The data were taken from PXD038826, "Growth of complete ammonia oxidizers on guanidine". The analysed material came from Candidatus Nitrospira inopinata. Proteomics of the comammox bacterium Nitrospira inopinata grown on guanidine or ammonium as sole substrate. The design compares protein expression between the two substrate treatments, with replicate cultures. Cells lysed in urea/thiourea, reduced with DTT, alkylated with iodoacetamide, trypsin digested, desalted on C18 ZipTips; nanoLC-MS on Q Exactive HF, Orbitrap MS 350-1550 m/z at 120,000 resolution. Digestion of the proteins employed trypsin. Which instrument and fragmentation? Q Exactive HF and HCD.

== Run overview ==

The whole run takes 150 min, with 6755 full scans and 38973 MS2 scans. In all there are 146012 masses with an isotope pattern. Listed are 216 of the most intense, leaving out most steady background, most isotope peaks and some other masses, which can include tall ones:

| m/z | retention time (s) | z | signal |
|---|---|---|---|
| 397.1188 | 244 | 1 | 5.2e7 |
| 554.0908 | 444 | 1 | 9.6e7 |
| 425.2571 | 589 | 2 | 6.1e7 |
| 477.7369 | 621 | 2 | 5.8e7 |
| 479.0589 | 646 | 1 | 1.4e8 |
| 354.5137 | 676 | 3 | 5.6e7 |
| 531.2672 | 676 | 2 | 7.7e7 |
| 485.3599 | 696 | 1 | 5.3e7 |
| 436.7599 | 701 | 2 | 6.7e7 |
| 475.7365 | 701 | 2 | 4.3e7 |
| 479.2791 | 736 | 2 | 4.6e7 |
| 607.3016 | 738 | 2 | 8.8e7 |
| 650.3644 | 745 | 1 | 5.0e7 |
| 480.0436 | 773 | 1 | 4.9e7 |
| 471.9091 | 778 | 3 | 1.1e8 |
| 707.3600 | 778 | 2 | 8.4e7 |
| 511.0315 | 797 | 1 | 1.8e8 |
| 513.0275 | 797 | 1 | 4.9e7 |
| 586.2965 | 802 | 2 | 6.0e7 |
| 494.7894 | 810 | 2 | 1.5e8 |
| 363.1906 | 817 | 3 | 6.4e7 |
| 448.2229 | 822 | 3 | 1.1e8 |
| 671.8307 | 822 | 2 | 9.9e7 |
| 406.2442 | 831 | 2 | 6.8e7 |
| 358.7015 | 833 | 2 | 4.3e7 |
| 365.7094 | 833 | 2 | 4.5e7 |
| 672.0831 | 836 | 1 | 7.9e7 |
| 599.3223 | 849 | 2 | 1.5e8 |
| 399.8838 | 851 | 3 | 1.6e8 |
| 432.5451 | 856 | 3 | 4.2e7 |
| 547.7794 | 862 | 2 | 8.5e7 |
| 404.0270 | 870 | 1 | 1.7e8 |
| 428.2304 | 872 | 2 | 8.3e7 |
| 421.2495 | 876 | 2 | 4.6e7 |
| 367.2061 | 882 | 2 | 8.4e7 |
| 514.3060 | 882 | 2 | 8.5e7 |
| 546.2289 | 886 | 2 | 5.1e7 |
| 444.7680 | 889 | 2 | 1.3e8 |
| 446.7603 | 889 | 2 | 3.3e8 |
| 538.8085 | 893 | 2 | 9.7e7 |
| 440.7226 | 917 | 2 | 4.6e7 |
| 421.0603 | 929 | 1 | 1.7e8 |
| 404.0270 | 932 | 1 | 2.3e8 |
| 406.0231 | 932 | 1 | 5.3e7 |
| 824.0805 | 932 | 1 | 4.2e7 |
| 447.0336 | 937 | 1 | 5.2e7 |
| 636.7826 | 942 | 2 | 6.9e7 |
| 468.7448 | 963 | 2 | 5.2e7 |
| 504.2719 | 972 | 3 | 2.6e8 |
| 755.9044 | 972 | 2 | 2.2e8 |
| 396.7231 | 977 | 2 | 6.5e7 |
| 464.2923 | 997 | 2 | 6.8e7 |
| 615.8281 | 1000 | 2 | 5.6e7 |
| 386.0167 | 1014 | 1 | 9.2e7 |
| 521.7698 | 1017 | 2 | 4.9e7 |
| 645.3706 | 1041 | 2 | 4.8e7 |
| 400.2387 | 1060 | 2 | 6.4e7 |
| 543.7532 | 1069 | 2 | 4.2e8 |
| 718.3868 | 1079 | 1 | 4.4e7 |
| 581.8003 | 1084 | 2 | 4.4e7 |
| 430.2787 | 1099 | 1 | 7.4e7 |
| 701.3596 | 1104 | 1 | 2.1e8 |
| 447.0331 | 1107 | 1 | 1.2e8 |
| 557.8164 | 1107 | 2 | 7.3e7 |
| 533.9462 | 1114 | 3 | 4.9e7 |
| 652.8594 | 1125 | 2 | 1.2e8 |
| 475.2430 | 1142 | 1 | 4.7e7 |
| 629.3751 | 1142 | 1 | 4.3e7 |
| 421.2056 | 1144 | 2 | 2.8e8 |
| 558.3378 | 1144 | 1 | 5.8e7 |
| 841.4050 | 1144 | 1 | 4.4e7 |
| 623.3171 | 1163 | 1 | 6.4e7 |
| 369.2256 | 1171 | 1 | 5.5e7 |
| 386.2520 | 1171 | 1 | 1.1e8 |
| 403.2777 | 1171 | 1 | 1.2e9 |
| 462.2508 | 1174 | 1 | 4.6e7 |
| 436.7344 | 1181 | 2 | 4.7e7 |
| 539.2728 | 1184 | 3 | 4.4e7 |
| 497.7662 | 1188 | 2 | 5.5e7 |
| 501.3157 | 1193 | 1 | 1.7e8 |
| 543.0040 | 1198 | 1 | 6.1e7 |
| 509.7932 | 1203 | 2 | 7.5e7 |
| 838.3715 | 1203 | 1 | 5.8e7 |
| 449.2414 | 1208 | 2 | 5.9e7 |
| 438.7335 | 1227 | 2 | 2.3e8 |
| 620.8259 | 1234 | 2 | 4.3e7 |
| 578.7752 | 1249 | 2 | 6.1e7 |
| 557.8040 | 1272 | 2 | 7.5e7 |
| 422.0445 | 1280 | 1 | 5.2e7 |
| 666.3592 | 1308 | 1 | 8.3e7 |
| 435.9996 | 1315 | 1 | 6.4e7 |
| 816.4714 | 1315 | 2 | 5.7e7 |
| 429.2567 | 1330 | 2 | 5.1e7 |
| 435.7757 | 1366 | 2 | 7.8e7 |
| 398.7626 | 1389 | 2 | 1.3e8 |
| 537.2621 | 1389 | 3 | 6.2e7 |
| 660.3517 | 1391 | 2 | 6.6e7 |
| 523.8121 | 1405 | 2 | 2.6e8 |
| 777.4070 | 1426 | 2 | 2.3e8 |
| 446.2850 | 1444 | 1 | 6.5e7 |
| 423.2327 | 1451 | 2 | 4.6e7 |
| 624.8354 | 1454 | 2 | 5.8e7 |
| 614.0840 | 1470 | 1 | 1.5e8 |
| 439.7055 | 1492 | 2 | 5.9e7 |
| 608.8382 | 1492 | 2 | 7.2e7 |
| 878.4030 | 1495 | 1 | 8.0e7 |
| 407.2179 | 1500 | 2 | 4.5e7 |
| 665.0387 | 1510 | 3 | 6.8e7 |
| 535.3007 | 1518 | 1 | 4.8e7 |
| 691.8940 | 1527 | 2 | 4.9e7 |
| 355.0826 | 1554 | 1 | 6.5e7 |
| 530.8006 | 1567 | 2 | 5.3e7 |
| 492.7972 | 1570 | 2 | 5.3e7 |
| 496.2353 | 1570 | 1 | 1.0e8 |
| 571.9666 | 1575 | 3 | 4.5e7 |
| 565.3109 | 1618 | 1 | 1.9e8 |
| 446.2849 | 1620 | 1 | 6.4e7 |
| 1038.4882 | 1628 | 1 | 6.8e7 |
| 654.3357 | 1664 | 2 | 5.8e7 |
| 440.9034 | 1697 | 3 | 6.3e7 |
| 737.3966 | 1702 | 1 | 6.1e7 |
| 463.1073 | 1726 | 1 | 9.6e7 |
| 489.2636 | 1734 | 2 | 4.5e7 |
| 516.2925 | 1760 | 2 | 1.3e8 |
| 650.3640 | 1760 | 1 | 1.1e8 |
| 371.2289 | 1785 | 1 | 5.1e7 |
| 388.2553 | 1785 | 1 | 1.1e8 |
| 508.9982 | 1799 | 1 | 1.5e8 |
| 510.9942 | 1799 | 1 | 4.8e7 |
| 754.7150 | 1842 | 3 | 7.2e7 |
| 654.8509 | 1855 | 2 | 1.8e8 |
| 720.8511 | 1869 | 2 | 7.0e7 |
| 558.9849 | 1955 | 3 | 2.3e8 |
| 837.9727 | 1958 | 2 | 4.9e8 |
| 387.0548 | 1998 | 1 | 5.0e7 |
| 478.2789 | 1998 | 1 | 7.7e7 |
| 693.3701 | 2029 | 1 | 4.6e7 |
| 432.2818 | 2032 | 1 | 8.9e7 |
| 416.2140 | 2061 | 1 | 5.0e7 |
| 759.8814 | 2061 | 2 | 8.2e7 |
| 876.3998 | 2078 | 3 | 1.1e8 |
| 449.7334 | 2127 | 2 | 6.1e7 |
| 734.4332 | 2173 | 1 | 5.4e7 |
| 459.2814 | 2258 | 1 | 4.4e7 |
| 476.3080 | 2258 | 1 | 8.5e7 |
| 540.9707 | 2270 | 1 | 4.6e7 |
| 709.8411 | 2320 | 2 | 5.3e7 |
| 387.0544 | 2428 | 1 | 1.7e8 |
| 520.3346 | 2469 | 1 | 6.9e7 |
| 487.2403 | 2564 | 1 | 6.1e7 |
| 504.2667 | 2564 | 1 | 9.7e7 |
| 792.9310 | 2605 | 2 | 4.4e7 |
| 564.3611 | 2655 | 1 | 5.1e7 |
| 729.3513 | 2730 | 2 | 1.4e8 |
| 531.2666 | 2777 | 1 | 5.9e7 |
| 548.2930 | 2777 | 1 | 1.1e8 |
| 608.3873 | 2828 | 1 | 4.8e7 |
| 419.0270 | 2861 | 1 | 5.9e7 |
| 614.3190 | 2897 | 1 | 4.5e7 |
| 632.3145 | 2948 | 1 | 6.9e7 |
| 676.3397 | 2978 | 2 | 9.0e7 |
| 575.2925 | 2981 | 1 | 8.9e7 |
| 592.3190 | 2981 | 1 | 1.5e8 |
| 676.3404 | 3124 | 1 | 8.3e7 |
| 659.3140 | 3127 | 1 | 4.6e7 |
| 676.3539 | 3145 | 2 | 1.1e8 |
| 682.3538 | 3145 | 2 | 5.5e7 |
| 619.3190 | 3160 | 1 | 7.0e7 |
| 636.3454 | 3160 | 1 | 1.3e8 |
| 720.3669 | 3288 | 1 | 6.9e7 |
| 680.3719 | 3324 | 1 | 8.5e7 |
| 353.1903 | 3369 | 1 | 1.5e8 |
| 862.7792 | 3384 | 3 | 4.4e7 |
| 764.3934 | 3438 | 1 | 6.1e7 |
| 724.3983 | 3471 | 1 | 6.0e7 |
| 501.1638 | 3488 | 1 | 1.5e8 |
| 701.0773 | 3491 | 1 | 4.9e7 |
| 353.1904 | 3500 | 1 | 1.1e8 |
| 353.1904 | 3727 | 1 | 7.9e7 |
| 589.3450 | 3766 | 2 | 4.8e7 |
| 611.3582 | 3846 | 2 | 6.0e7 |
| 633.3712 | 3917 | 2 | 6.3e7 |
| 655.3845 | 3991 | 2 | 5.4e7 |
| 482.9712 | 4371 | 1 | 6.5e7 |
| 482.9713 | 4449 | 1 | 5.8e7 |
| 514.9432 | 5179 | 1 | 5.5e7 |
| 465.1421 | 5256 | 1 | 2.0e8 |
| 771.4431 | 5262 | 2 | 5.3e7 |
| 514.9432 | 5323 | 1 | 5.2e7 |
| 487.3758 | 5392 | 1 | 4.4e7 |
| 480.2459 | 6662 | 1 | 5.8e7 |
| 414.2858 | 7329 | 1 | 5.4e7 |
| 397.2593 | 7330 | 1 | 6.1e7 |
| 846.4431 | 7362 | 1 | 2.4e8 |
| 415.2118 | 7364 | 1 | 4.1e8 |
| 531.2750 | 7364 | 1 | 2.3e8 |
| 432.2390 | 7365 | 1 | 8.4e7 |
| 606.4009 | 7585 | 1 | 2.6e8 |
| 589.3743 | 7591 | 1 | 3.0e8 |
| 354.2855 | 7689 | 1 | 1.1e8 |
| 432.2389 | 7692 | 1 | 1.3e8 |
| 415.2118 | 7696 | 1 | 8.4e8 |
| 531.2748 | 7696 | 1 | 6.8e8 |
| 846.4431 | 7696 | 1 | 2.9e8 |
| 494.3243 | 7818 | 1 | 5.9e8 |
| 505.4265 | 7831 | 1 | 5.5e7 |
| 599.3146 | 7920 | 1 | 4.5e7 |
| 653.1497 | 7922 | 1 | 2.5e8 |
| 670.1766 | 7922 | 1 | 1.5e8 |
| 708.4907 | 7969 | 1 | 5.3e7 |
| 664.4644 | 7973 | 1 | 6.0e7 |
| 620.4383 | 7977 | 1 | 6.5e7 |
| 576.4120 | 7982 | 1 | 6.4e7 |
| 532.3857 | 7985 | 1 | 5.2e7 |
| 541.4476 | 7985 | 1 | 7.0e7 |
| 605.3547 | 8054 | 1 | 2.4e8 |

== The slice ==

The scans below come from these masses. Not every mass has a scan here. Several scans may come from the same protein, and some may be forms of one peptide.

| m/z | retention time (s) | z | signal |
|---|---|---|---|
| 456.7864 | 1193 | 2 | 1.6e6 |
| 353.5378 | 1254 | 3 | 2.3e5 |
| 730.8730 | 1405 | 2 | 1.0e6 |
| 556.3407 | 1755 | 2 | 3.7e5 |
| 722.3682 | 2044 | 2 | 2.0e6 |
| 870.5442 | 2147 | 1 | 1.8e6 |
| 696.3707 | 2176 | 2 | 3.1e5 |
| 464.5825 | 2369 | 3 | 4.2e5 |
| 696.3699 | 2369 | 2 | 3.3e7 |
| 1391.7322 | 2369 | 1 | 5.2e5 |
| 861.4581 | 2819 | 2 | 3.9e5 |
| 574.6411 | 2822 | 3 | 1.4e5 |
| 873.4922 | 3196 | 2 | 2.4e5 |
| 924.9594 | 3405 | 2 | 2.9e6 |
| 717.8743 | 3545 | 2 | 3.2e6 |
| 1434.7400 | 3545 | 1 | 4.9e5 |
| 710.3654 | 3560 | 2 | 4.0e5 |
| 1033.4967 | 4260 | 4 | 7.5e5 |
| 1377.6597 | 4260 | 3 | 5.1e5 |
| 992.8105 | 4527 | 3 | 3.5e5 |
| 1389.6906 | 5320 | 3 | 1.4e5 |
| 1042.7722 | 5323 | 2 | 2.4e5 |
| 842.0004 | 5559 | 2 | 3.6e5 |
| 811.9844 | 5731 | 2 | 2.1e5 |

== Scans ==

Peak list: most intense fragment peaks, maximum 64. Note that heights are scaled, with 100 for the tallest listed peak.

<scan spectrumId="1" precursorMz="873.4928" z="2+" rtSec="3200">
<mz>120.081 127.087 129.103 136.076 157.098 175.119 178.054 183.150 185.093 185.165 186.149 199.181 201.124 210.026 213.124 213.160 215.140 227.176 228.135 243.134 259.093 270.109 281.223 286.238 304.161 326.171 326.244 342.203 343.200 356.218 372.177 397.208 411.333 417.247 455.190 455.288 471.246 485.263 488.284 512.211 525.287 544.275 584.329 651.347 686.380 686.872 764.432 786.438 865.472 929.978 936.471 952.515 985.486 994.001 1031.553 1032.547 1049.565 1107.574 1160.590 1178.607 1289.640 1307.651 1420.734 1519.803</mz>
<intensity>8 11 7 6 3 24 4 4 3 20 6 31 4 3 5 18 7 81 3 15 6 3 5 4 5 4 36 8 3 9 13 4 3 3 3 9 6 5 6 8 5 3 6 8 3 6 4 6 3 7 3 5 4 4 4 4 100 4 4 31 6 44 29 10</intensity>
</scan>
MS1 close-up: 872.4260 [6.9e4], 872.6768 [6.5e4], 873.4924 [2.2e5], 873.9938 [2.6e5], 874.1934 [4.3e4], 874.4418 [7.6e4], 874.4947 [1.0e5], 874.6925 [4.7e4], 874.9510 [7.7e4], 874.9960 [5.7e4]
Peptide matches:
1. ILVIEEPSTLYAIER (99%)
Peak labels: imm. Y 136.076, int PS-28 157.098, y1 175.119, int PS 185.093, int LV-28 185.165, a2 199.181, int LV 213.160, int TL 215.140, b2 227.176, int IE 243.134, int EE 259.093, y2 304.161, b3 326.244, int VIE 342.203, int IEE 372.177, y3 417.247, int LVIE 455.288, int VIEE 471.246, y4 488.284, y9(2+) 525.287, y5 651.347, y6 764.432, y7 865.472, y8 952.515, y9-18 1031.553, y9-17 1032.547, y9 1049.565, y10-18 1160.590, y10 1178.607, y11-18 1289.640, y11 1307.651, y12 1420.734, y13 1519.803

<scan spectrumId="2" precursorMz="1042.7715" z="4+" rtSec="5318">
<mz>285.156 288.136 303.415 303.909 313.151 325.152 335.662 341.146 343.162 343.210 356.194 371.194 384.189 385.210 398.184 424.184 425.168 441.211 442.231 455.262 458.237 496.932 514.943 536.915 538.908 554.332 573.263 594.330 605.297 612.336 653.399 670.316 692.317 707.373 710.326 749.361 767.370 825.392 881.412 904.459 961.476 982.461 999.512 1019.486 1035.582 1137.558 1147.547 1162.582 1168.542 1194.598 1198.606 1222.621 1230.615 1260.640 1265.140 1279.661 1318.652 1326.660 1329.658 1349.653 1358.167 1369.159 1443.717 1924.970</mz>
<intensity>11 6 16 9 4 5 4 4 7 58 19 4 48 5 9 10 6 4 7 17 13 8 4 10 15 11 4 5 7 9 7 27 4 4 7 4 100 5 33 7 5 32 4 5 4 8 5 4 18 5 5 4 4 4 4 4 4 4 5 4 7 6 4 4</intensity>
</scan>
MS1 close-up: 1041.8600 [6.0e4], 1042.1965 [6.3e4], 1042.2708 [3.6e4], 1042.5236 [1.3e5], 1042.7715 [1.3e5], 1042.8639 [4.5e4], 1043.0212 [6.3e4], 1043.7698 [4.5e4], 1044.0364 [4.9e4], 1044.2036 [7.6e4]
Peptide matches:
1. VAPTGSVYWLDQIEATAEQLRDLAAEGLWTNPPDDPAR as its M+2 isotope (60%)
2. VAPTGSVYWLDQIEATAEQ[Deamidated]LRDLAAEGLWTNPPDDPAR as its M+1 isotope (25%)
3. VAPTGSVYWLDQ[Deamidated]IEATAEQLRDLAAEGLWTNPPDDPAR as its M+1 isotope (5%)
The extra dalton could be deamidation or an isotope peak.
Peak labels for the leading candidate: int WT 288.136, int TNP 313.151, y6(2+) 335.662, int PTGS 343.162, y3 343.210, int QIE 371.194, y7(2+) 384.189, int LAAE 385.210, int NPPD 424.184, int PPDD 425.168, y8(2+) 441.211, int QIEA 442.231, y4 458.237, y5 573.263, b7-18 594.330, int PTGSVY 605.297, b7 612.336, y6 670.316, y7-18 749.361, y7 767.370, y8 881.412, b9 961.476, y9 982.461, y10 1168.542, b22(2+) 1222.621

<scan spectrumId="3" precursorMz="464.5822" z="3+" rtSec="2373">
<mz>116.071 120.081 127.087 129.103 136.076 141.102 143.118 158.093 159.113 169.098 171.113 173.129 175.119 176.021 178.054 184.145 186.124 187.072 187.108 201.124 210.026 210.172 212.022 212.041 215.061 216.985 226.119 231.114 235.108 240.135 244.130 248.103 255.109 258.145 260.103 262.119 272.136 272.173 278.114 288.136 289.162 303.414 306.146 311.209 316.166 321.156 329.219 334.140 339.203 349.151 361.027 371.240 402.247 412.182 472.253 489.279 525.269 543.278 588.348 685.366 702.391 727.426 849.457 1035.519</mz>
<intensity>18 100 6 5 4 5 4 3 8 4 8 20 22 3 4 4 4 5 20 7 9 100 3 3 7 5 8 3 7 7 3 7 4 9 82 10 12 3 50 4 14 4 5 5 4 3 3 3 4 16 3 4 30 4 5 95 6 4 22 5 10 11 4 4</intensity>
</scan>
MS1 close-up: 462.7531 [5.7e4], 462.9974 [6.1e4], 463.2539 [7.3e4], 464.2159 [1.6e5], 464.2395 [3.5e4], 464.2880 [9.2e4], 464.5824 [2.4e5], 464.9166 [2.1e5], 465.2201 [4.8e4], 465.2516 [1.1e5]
Peptide matches:
1. LGSVGEFNVSLNR (99%)
Peak labels: imm. F 120.081, a2 143.118, y1-17 158.093, int SV-28 159.113, int SV-18 169.098, b2 171.113, int SL-28 173.129, y1 175.119, int GE 187.072, int SV 187.108, int SL 201.124, int GSV-18 226.119, b3-18 240.135, int GSV 244.130, b3 258.145, int FN 262.119, y2-17 272.136, y2 289.162, int GEF 334.140, b4-18 339.203, y3 402.247, y4-17 472.253, y4 489.279, b6-18 525.269, b6 543.278, y5 588.348, y6-17 685.366, y6 702.391, y7 849.457, y9 1035.519

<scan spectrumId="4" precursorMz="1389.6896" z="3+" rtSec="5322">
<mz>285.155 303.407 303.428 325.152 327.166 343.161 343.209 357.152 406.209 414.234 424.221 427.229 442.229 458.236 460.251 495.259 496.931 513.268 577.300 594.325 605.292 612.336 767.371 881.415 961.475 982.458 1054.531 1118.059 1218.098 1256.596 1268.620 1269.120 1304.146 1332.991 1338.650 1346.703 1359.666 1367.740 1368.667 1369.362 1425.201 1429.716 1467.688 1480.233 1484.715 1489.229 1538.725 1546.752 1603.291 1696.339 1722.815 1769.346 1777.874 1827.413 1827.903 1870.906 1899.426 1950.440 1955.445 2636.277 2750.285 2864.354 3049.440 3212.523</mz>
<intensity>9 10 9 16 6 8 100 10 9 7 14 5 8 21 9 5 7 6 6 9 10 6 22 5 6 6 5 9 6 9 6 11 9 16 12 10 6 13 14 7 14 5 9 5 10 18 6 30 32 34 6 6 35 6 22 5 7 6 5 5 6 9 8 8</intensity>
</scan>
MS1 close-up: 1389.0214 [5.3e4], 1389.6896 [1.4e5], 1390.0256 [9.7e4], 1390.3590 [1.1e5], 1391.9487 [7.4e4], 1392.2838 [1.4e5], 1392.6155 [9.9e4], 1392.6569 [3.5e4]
Peptide matches:
1. VAPTGSVYWLDQIEATAEQLRDLAAEGLWTNPPDDPAR as its M+1 isotope (99%)
Peak labels: int APTG 327.166, int PTGS 343.161, y3 343.209, int QIEA 442.229, y4 458.236, b6-18 495.259, b6 513.268, b7-18 594.325, int PTGSVY 605.292, b7 612.336, y7 767.371, y8 881.415, b9 961.475, y9 982.458, y20(2+) 1118.059, y22(2+) 1218.098, y23(2+) 1268.620, y23(2+)+i 1269.120, y24(2+) 1304.146, y12 1338.650, y25-18(2+) 1359.666, y25(2+) 1368.667, y26(2+) 1425.201, y13 1467.688, y27-18(2+) 1480.233, y27(2+) 1489.229, y14 1538.725, y28(2+) 1546.752, y29(2+) 1603.291, y30(2+) 1696.339, y31-17(2+) 1769.346, y31(2+) 1777.874, y32(2+) 1827.413, y32(2+)+i 1827.903, y33(2+) 1870.906, y34(2+) 1899.426

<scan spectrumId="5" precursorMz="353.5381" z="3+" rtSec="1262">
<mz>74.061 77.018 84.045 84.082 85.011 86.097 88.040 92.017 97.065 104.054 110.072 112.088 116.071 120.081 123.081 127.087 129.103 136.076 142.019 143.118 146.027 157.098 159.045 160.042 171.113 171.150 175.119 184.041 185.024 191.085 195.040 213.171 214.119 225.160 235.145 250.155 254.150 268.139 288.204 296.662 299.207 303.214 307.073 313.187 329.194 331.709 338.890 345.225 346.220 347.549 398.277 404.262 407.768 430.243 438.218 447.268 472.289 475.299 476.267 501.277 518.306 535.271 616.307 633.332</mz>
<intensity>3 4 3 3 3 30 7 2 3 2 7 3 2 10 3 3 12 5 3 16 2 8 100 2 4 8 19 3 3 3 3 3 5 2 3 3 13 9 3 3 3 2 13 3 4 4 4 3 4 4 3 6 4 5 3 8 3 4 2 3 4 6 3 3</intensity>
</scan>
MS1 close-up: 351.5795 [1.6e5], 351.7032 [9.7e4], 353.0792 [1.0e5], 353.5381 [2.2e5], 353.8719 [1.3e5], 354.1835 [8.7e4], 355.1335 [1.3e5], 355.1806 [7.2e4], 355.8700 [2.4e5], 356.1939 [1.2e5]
Peptide matches:
1. VGVGLDATK[Carbamyl]R (90%)
Peak labels: imm. T 74.061, imm. L/I 86.097, imm. D 88.040, imm. R-17 112.088, a2 129.103, b2 157.098, y1 175.119, int GVG 214.119, b4 313.187, y2-17 329.194, y2 346.220, y3-17 430.243, y3 447.268, y4-17 501.277, y4 518.306, y5-17 616.307, y5 633.332

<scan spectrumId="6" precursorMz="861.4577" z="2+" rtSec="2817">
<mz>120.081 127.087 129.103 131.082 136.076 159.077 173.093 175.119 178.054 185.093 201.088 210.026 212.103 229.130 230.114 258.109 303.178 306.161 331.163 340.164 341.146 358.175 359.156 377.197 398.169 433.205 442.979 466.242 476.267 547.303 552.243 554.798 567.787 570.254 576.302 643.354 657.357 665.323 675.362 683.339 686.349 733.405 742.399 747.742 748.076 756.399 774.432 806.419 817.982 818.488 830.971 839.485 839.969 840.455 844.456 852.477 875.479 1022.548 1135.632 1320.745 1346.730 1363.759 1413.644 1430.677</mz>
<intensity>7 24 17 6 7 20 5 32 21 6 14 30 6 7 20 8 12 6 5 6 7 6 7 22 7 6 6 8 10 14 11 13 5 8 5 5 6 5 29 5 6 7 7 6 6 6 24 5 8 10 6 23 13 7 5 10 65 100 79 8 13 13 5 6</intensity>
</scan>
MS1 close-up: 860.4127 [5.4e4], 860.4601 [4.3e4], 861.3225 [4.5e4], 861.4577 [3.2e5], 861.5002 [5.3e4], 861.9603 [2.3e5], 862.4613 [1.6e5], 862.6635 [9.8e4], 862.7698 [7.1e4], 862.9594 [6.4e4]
Peptide matches:
1. SAAEGK[Carbamyl]LFTVQAVAMR (90%)
Peak labels: imm. F 120.081, a2 131.082, b2 159.077, int AE-28 173.093, y1 175.119, int AE 201.088, b3-18 212.103, int GK[Carbamyl] 229.130, b3 230.114, int AEG 258.109, y2 306.161, a4 331.163, int EGK[Carbamyl]-18 340.164, b4-18 341.146, int EGK[Carbamyl] 358.175, b4 359.156, y3 377.197, b5-18 398.169, y4 476.267, y5 547.303, b6-17 570.254, y6 675.362, b7-17 683.339, y7 774.432, y8 875.479, y9 1022.548, y10 1135.632, y12-17 1346.730, y12 1363.759

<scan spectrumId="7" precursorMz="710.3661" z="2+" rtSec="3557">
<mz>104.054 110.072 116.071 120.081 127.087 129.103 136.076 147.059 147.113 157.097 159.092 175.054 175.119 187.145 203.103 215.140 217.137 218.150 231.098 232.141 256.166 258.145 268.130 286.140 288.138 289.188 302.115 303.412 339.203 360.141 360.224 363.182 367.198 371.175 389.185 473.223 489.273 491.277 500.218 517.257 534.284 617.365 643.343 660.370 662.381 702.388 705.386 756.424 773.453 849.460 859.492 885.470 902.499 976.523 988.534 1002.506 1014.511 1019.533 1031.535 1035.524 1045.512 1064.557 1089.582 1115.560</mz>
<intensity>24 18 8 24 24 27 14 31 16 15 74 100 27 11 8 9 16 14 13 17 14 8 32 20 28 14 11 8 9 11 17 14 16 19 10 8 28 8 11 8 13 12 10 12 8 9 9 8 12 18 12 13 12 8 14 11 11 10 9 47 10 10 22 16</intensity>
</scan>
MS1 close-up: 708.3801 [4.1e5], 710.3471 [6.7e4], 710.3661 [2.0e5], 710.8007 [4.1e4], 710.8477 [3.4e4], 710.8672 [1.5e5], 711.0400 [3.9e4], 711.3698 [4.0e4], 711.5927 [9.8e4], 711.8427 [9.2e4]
Relative to scan 3, the neutral mass is about 27.99 Da heavier. The peaks in common include scan 3's y1, y6, y7 and y9. Moved by the same mass: that scan's b3 to 286.140.
Peptide matches:
1. [Formyl]-LGSVGEFNVSLNR (75%)
2. LGS[Formyl]VGEFNVSLNR (10%)
3. anything else (15%)
The site of the modification is ambiguous.
Peak labels for the leading candidate: imm. F 120.081, y1 175.119, a3 258.145, b3-18 268.130, b3 286.140, b4-18 367.198, y6 702.388, y7 849.460, y9 1035.524

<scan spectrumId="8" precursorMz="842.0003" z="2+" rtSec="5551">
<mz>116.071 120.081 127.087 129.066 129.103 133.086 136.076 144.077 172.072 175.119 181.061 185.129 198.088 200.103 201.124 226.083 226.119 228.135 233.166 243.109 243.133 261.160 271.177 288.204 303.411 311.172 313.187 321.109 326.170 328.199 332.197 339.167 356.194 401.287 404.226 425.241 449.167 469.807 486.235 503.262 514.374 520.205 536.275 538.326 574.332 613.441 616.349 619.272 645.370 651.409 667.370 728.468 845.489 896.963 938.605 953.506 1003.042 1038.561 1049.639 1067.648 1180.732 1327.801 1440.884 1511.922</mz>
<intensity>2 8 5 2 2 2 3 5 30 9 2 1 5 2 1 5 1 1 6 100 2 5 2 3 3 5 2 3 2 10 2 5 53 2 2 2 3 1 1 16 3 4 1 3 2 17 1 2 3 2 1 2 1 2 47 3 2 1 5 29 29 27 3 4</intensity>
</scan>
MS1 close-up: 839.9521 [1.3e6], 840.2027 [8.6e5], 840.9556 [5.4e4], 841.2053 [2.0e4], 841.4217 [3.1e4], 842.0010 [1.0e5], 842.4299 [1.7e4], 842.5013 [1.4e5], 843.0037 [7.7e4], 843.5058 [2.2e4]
Peptide matches:
1. [Carbamyl]-QALFIEPLDVLILR (90%)
Peak labels: imm. F 120.081, a1 144.077, b1 172.072, y1 175.119, int AL 185.129, b2-17 226.083, int LF-28 233.166, b2 243.109, int IE 243.133, int LF 261.160, y2-17 271.177, y2 288.204, int PLD 326.170, a3 328.199, int ALF 332.197, b3-17 339.167, b3 356.194, y3 401.287, int PLDV 425.241, y8(2+) 469.807, b4-17 486.235, b4 503.262, y4 514.374, int PLDVL 538.326, y5 613.441, b5 616.349, int PLDVLI 651.409, y6 728.468, y8 938.605, y9-18 1049.639, y9 1067.648, y10 1180.732, y11 1327.801, y12 1440.884, y13 1511.922

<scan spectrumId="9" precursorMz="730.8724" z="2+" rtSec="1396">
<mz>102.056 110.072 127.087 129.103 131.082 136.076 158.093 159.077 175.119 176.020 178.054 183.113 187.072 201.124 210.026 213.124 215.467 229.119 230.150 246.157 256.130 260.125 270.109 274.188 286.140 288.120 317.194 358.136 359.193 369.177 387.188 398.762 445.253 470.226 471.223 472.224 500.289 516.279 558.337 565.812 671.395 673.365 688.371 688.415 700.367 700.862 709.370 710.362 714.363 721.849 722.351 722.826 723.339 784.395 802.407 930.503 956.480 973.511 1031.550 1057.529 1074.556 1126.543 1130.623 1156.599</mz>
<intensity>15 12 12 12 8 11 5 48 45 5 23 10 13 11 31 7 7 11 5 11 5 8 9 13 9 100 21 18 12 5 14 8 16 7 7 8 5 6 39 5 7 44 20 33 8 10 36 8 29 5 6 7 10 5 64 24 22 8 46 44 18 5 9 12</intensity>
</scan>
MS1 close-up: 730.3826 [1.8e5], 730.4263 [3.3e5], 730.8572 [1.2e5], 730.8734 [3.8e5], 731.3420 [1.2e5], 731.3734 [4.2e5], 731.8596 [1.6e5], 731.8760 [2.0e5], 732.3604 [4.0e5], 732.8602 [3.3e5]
Peptide matches:
1. TGEVTK[Carbamyl]EDLQAAR (90%)
Peak labels: imm. E 102.056, a2 131.082, y1-17 158.093, b2 159.077, y1 175.119, int VT-18 183.113, int GE 187.072, int VT 201.124, int EV 229.119, y2 246.157, a3 260.125, b3-18 270.109, int GEV 286.140, b3 288.120, y3 317.194, a4 359.193, b4-18 369.177, b4 387.188, y4 445.253, b5-18 470.226, y5 558.337, y6 673.365, y7-18 784.395, y7 802.407, y8-17 956.480, y8 973.511, y9-17 1057.529, y9 1074.556, b10-18 1126.543, y10-17 1156.599

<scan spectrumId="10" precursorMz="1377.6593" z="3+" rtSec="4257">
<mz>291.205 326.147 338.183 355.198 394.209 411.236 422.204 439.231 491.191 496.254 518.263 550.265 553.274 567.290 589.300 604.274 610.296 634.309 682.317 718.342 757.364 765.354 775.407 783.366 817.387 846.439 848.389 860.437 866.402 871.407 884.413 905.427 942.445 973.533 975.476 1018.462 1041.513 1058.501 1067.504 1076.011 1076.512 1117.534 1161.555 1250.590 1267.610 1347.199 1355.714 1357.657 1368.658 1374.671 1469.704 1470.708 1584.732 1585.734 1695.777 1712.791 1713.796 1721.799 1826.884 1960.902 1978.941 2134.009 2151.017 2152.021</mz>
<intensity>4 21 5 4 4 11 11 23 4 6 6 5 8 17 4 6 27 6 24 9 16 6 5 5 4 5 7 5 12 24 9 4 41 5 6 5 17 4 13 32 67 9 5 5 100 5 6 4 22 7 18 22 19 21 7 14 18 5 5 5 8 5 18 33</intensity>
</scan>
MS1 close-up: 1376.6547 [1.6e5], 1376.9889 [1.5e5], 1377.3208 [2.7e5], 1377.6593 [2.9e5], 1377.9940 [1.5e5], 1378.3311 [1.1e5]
Peptide matches:
1. GVTPGSLYAEWNVFNDNIPGGNIQDTTPEVANFGGGTYR as its M+3 isotope (95%)
Peak labels: int PGGN 326.147, y2 338.183, b4 355.198, b5-18 394.209, y3-17 422.204, y3 439.231, int FNDN 491.191, y4 496.254, int PGSLY 518.263, y5 553.274, int PGGNIQ 567.290, int PGSLYA 589.300, y6 610.296, y12(2+) 634.309, y7 757.364, b8 775.407, b9 846.439, y16-17(2+) 848.389, y8 871.407, y9 942.445, b10 975.476, y10 1041.513, y21-17(2+) 1067.504, y21(2+) 1076.011, y21(2+)+i 1076.512, b11 1161.555, y12-17 1250.590, y12 1267.610, b13-17 1357.657, y13 1368.658, b13 1374.671, y14 1469.704, y14+i 1470.708, y15 1584.732, y15+i 1585.734, y16-17 1695.777, y16 1712.791, y16+i 1713.796, b18-17 1960.902, y19-18 1978.941, y21 2151.017, y21+i 2152.021

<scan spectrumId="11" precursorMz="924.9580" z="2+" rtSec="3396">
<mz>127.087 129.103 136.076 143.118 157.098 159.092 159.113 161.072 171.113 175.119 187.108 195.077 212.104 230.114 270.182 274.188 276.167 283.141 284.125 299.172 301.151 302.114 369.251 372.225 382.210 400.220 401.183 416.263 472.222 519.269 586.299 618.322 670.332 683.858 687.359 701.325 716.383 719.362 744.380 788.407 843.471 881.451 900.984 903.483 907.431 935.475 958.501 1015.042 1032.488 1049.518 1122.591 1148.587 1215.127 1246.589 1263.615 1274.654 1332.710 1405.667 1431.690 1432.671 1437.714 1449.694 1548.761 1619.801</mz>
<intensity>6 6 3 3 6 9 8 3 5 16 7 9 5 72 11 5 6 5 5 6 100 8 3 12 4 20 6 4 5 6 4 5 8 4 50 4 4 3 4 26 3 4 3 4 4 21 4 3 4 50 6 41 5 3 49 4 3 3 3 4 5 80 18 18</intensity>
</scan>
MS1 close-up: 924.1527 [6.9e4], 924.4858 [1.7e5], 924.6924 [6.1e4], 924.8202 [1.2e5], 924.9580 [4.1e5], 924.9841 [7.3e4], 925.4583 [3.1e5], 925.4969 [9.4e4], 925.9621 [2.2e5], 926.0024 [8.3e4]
Peptide matches:
1. TQAVWDVNFTPAGWTR (99%)
Peak labels: int AV-28 143.118, imm. W 159.092, int AV 171.113, y1 175.119, b2-18 212.104, b2 230.114, y2 276.167, b3-18 283.141, b3-17 284.125, int QAV 299.172, b3 301.151, int WD 302.114, a4 372.225, b4-18 382.210, b4 400.220, int VWD 401.183, int AVWD 472.222, y4 519.269, b5 586.299, y6-17 670.332, y6 687.359, b6 701.325, y7 788.407, y8 935.475, y9-17 1032.488, y9 1049.518, y10 1148.587, y11-17 1246.589, y11 1263.615, y12-18 1431.690, y12-17 1432.671, y12 1449.694, y13 1548.761, y14 1619.801

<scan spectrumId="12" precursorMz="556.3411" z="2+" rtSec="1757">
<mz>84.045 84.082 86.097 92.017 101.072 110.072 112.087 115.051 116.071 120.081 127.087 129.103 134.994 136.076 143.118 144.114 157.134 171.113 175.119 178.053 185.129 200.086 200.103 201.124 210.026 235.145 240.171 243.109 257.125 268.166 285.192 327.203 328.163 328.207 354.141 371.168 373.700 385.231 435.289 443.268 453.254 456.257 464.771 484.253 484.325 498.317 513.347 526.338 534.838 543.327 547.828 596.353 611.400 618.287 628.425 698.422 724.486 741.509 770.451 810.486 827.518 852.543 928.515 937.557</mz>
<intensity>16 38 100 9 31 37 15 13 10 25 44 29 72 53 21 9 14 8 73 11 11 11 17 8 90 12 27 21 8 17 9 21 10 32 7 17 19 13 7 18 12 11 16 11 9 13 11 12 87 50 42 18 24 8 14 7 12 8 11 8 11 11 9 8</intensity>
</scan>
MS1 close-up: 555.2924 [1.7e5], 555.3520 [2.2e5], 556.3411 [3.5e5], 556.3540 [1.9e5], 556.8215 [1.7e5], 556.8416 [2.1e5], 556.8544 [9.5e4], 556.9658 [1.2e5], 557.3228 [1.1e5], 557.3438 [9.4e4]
Peptide matches:
1. [Carbamyl]-AQQILIARR (85%)
2. anything else (15%)
Peak labels: imm. Q-17 84.045, imm. L/I 86.097, imm. Q 101.072, imm. R-17 112.087, b1 115.051, y1 175.119, b2 243.109, b3-17 354.141, b3 371.168, y3-17 385.231, y7(2+) 435.289, a4 456.257, b4 484.253, y4-17 498.317, p-17(2+) 547.828, y5-17 611.400, y5 628.425, y6-17 724.486, y6 741.509, y7-17 852.543, b8 937.557

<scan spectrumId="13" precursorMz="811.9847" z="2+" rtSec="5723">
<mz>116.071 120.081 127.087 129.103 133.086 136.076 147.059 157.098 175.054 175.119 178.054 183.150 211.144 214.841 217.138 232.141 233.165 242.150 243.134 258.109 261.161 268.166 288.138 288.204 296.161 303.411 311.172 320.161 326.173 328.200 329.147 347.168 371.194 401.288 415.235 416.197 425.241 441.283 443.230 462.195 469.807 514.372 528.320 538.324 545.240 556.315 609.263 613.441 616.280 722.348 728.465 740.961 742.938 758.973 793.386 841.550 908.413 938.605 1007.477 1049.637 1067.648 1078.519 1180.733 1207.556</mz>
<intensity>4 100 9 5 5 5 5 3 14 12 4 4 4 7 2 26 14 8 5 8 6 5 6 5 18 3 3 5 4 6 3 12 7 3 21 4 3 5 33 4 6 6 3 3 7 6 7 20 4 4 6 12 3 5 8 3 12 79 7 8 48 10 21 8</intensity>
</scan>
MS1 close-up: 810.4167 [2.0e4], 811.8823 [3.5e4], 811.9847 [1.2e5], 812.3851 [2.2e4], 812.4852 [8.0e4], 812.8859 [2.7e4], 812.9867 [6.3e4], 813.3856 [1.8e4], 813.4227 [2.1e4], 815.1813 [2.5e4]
Against scan 8, the neutral mass is about 60.03 Da lighter. Recurring here: scan 8's y3, y4, y5, y6, y8, y8(2+), y9 and y10. Shifted by that mass: that scan's b3 to 296.161, b4 to 443.230, b5 to 556.315.
Peptide matches:
1. [Gln->pyro-Glu]-QALFIEPLDVLILR (99%)
Peak labels: imm. F 120.081, y1 175.119, int PL-28 183.150, int PL 211.144, int LF-28 233.165, int IE 243.134, int LF 261.161, a3 268.166, y2 288.204, b3 296.161, int PLD 326.173, y3 401.288, a4 415.235, int PLDV 425.241, b4 443.230, y8(2+) 469.807, y4 514.372, a5 528.320, int PLDVL 538.324, b5 556.315, y5 613.441, y6 728.465, y7 841.550, y8 938.605, y9-18 1049.637, y9 1067.648, y10 1180.733

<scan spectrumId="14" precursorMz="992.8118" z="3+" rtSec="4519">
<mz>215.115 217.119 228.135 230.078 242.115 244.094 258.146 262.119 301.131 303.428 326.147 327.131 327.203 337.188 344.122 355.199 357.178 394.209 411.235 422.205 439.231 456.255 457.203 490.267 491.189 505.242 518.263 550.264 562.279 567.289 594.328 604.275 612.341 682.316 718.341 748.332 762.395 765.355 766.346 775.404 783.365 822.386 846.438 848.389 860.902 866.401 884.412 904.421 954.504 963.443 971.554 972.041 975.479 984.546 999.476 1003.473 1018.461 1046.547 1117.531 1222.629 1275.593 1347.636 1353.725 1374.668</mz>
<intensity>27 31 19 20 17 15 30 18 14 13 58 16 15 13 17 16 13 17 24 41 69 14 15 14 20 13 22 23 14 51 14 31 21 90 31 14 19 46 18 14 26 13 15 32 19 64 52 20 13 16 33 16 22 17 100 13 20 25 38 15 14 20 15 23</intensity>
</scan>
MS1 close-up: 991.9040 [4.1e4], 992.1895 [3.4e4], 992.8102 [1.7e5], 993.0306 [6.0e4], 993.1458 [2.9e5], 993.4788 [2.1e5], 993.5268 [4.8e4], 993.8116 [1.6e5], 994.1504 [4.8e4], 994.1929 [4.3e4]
Peptide matches:
1. GVTPGSLYAEWNVFNDNIPGGNIQDTTP (90%)
Peak labels: y2 217.119, int PGS 242.115, b3 258.146, int PGGN 326.147, a4 327.203, b4-18 337.188, int NDN 344.122, b4 355.199, int IQD 357.178, b5-18 394.209, int PGGNI 439.231, int NDNI 457.203, int FNDN 491.189, int PGSLY 518.263, int PGGNIQ 567.289, b7-18 594.328, b7 612.341, b8 775.404, b9 846.438, y9-18 884.412, b10 975.479, y10 999.476, b12 1275.593, b13 1374.668

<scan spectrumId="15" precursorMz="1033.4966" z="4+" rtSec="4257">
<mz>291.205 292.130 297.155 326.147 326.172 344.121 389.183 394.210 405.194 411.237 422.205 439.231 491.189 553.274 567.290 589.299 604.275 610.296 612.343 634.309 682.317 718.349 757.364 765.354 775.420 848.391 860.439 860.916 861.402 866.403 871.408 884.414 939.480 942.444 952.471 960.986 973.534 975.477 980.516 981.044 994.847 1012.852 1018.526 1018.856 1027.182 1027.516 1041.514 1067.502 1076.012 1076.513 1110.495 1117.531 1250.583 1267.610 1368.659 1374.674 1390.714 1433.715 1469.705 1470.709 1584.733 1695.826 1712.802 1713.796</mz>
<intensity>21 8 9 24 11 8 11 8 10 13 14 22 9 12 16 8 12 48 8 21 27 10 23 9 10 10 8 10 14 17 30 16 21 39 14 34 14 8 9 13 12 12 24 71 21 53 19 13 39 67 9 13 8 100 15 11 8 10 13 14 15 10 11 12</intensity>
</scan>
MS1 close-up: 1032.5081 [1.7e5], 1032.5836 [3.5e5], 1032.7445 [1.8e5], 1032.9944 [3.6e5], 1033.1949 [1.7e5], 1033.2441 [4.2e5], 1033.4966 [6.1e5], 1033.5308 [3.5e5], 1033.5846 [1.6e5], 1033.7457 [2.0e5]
Peptide matches:
1. GVTPGSLYAEWNVFNDNIPGGNIQDTTPEVANFGGGTYR as its M+3 isotope (90%)
Peak labels: int PGGN 326.147, int PEV 326.172, int NDN 344.121, b5-18 394.210, y3-17 422.205, y3 439.231, int FNDN 491.189, y5 553.274, int PGGNIQ 567.290, int PGSLYA 589.299, y6 610.296, y12(2+) 634.309, y7 757.364, y16-17(2+) 848.391, y8 871.408, y9 942.444, b10 975.477, y10 1041.514, y21-17(2+) 1067.502, y21(2+) 1076.012, y21(2+)+i 1076.513, y12-17 1250.583, y12 1267.610, y13 1368.659, b13 1374.674, y14 1469.705, y14+i 1470.709, y15 1584.733, y16 1712.802, y16+i 1713.796

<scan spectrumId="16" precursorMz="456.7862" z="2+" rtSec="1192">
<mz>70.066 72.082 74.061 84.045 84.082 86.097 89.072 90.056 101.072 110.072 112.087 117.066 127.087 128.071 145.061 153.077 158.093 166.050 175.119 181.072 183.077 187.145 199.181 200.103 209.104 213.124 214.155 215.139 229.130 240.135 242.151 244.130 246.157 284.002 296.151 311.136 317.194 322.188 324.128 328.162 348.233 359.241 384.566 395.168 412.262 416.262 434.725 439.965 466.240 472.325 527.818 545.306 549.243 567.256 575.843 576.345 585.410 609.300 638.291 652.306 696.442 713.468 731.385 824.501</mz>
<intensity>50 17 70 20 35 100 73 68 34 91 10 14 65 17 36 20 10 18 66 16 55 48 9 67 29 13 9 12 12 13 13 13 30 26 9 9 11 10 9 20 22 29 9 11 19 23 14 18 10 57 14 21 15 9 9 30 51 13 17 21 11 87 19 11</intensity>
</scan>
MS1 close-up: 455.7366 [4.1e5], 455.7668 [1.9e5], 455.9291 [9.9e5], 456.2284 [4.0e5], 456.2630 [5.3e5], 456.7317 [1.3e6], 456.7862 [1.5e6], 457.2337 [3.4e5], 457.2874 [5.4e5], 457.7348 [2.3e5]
Peptide matches:
1. AQQILIAR (98%)
Peak labels: imm. Q-17 84.045, imm. L/I 86.097, imm. Q 101.072, imm. R-17 112.087, y1-17 158.093, y1 175.119, b2-17 183.077, b2 200.103, y2-17 229.130, y2 246.157, b3-17 311.136, b3 328.162, y3 359.241, y4 472.325, y5 585.410, y6-17 696.442, y6 713.468, y7-17 824.501

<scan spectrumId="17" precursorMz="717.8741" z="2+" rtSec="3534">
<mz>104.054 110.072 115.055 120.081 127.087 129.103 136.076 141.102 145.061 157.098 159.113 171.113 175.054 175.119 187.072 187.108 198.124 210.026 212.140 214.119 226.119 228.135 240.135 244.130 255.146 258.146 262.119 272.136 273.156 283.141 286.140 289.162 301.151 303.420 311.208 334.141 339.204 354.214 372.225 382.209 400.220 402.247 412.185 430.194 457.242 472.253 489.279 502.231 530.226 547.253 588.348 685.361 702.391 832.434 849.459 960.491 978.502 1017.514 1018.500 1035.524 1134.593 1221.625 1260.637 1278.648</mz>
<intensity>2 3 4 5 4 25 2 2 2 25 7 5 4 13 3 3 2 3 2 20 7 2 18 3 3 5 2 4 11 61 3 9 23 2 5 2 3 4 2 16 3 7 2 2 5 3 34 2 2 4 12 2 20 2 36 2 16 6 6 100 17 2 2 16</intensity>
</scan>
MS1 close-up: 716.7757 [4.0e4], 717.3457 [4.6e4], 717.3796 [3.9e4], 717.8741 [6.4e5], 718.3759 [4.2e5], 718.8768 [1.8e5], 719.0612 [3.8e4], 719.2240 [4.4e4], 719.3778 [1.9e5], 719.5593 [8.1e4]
Compared with scan 3, this peptide measures about 43.01 Da heavier. The peaks in common include that scan's y1, y2, y3, y4, y5, y6, y7 and y9. Shifted by that mass: that scan's b2 to 214.119, b3 to 301.151.
Peptide matches:
1. [Carbamyl]-LGSVGEFNVSLNR (90%)
Peak labels: imm. F 120.081, a1 129.103, int GS 145.061, b1 157.098, int SV-28 159.113, y1 175.119, int GE 187.072, int SV 187.108, b2 214.119, int GSV-18 226.119, int LN 228.135, int GSV 244.130, int FN 262.119, y2-17 272.136, a3 273.156, b3-18 283.141, int VGE 286.140, y2 289.162, b3 301.151, int GEF 334.141, a4 372.225, b4-18 382.209, b4 400.220, y3 402.247, b5 457.242, y4-17 472.253, y4 489.279, y5 588.348, y6-17 685.361, y6 702.391, y7-17 832.434, y7 849.459, y8-18 960.491, y8 978.502, y9-18 1017.514, y9-17 1018.500, y9 1035.524, y10 1134.593, y11 1221.625, y12 1278.648

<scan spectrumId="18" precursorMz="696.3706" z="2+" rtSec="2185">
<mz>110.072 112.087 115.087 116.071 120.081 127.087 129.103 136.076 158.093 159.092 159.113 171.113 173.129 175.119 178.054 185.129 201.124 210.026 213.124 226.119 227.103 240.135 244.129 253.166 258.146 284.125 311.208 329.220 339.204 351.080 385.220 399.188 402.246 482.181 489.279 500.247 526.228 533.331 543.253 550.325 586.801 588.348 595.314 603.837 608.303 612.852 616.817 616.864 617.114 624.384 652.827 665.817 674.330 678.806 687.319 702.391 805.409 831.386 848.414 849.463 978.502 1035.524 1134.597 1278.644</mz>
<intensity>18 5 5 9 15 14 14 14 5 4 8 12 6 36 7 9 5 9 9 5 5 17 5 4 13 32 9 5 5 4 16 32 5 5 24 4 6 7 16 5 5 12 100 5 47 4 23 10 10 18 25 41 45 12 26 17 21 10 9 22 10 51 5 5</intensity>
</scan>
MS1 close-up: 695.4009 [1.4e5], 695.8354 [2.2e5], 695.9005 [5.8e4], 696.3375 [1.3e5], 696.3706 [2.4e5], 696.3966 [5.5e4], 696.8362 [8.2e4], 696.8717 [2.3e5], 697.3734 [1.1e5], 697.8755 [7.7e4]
Same neutral mass as scan 3, at another charge, but 3 min earlier. The peaks in common include scan 3's b3, y1, y3, y4, y5, y6, y7 and y9.
Peptide matches:
1. LGSVGEFNVSLNR (99%)
Peak labels: imm. R-17 112.087, imm. F 120.081, y1-17 158.093, b2 171.113, y1 175.119, int GSV-18 226.119, b3-18 240.135, int GSV 244.129, b3 258.146, b4-18 339.204, y3-17 385.220, y3 402.246, y4 489.279, y5 588.348, y6 702.391, y7 849.463, y8 978.502, y9 1035.524, y10 1134.597, y12 1278.644

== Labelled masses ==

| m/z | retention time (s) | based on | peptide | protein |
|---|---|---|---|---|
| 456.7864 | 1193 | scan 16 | AQQILIAR | rpoN |
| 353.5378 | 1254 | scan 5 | VGVGLDATK[Carbamyl]R | CRISPR-associated protein (Cas_Cmr3) (A0A0S4KNJ0) |
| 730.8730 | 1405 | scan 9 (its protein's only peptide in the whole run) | TGEVTK[Carbamyl]EDLQAAR | capL (rests on one peptide) |
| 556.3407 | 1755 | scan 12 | [Carbamyl]-AQQILIARR | rpoN |
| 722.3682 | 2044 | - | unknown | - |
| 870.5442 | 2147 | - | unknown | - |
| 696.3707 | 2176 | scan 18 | LGSVGEFNVSLNR | Putative Variant PEP-CTERM exosortase signal (A0A0S4KU42) |
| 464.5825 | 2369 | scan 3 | LGSVGEFNVSLNR | Putative Variant PEP-CTERM exosortase signal (A0A0S4KU42) |
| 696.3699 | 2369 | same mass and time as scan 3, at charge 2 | LGSVGEFNVSLNR | Putative Variant PEP-CTERM exosortase signal (A0A0S4KU42) |
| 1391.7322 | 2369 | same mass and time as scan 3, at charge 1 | LGSVGEFNVSLNR | Putative Variant PEP-CTERM exosortase signal (A0A0S4KU42) |
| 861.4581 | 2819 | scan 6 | SAAEGK[Carbamyl]LFTVQAVAMR | CRISPR-associated protein (Cas_Cmr3) (A0A0S4KNJ0) |
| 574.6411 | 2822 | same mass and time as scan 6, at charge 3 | SAAEGK[Carbamyl]LFTVQAVAMR | CRISPR-associated protein (Cas_Cmr3) (A0A0S4KNJ0) |
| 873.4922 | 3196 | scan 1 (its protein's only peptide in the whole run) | ILVIEEPSTLYAIER | recR (rests on one peptide) |
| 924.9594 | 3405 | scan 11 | TQAVWDVNFTPAGWTR | Putative Variant PEP-CTERM exosortase signal (A0A0S4KU42) |
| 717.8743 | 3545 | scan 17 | [Carbamyl]-LGSVGEFNVSLNR | Putative Variant PEP-CTERM exosortase signal (A0A0S4KU42) |
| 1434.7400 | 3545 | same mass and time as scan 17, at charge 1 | [Carbamyl]-LGSVGEFNVSLNR | Putative Variant PEP-CTERM exosortase signal (A0A0S4KU42) |
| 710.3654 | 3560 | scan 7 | [Formyl]-LGSVGEFNVSLNR (site uncertain) | Putative Variant PEP-CTERM exosortase signal (A0A0S4KU42) |
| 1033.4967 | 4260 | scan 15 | GVTPGSLYAEWNVFNDNIPGGNIQDTTPEVANFGGGTYR as its M+3 isotope | Putative Variant PEP-CTERM exosortase signal (A0A0S4KU42) |
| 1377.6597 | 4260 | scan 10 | GVTPGSLYAEWNVFNDNIPGGNIQDTTPEVANFGGGTYR as its M+3 isotope | Putative Variant PEP-CTERM exosortase signal (A0A0S4KU42) |
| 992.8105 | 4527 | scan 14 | GVTPGSLYAEWNVFNDNIPGGNIQDTTP | Putative Variant PEP-CTERM exosortase signal (A0A0S4KU42) |
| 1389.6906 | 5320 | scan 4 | VAPTGSVYWLDQIEATAEQLRDLAAEGLWTNPPDDPAR as its M+1 isotope | CRISPR-associated protein (Cas_Cmr3) (A0A0S4KNJ0) |
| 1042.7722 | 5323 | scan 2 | VAPTGSVYWLDQIEATAEQLRDLAAEGLWTNPPDDPAR as its M+2 isotope (uncertain) | CRISPR-associated protein (Cas_Cmr3) (A0A0S4KNJ0) |
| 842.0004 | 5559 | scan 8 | [Carbamyl]-QALFIEPLDVLILR | CRISPR-associated protein (Cas_Cmr3) (A0A0S4KNJ0) |
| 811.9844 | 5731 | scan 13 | [Gln->pyro-Glu]-QALFIEPLDVLILR | CRISPR-associated protein (Cas_Cmr3) (A0A0S4KNJ0) |

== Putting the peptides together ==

- Scans 2, 4, 5, 6, 8 and 13: 4 peptides of CRISPR-associated protein (Cas_Cmr3) (NITINOP_1044, A0A0S4KNJ0, Candidatus Nitrospira). These scans cover residues 8-21, 191-216 and 348-385 of its 399 residues.
- Scans 3, 7, 10, 11, 14, 15, 17 and 18: 4 peptides of Putative Variant PEP-CTERM exosortase signal (NITINOP_1869, A0A0S4KU42, Candidatus Nitrospira). These scans cover residues 41-95 and 141-153 of its 255 residues.
- Scans 12 and 16: 2 peptides of RNA polymerase, sigma-54 (Sigma N) factor (rpoN, A0A0S4KWF5, Candidatus Nitrospira). These scans cover residues 472-480 of its 501 residues.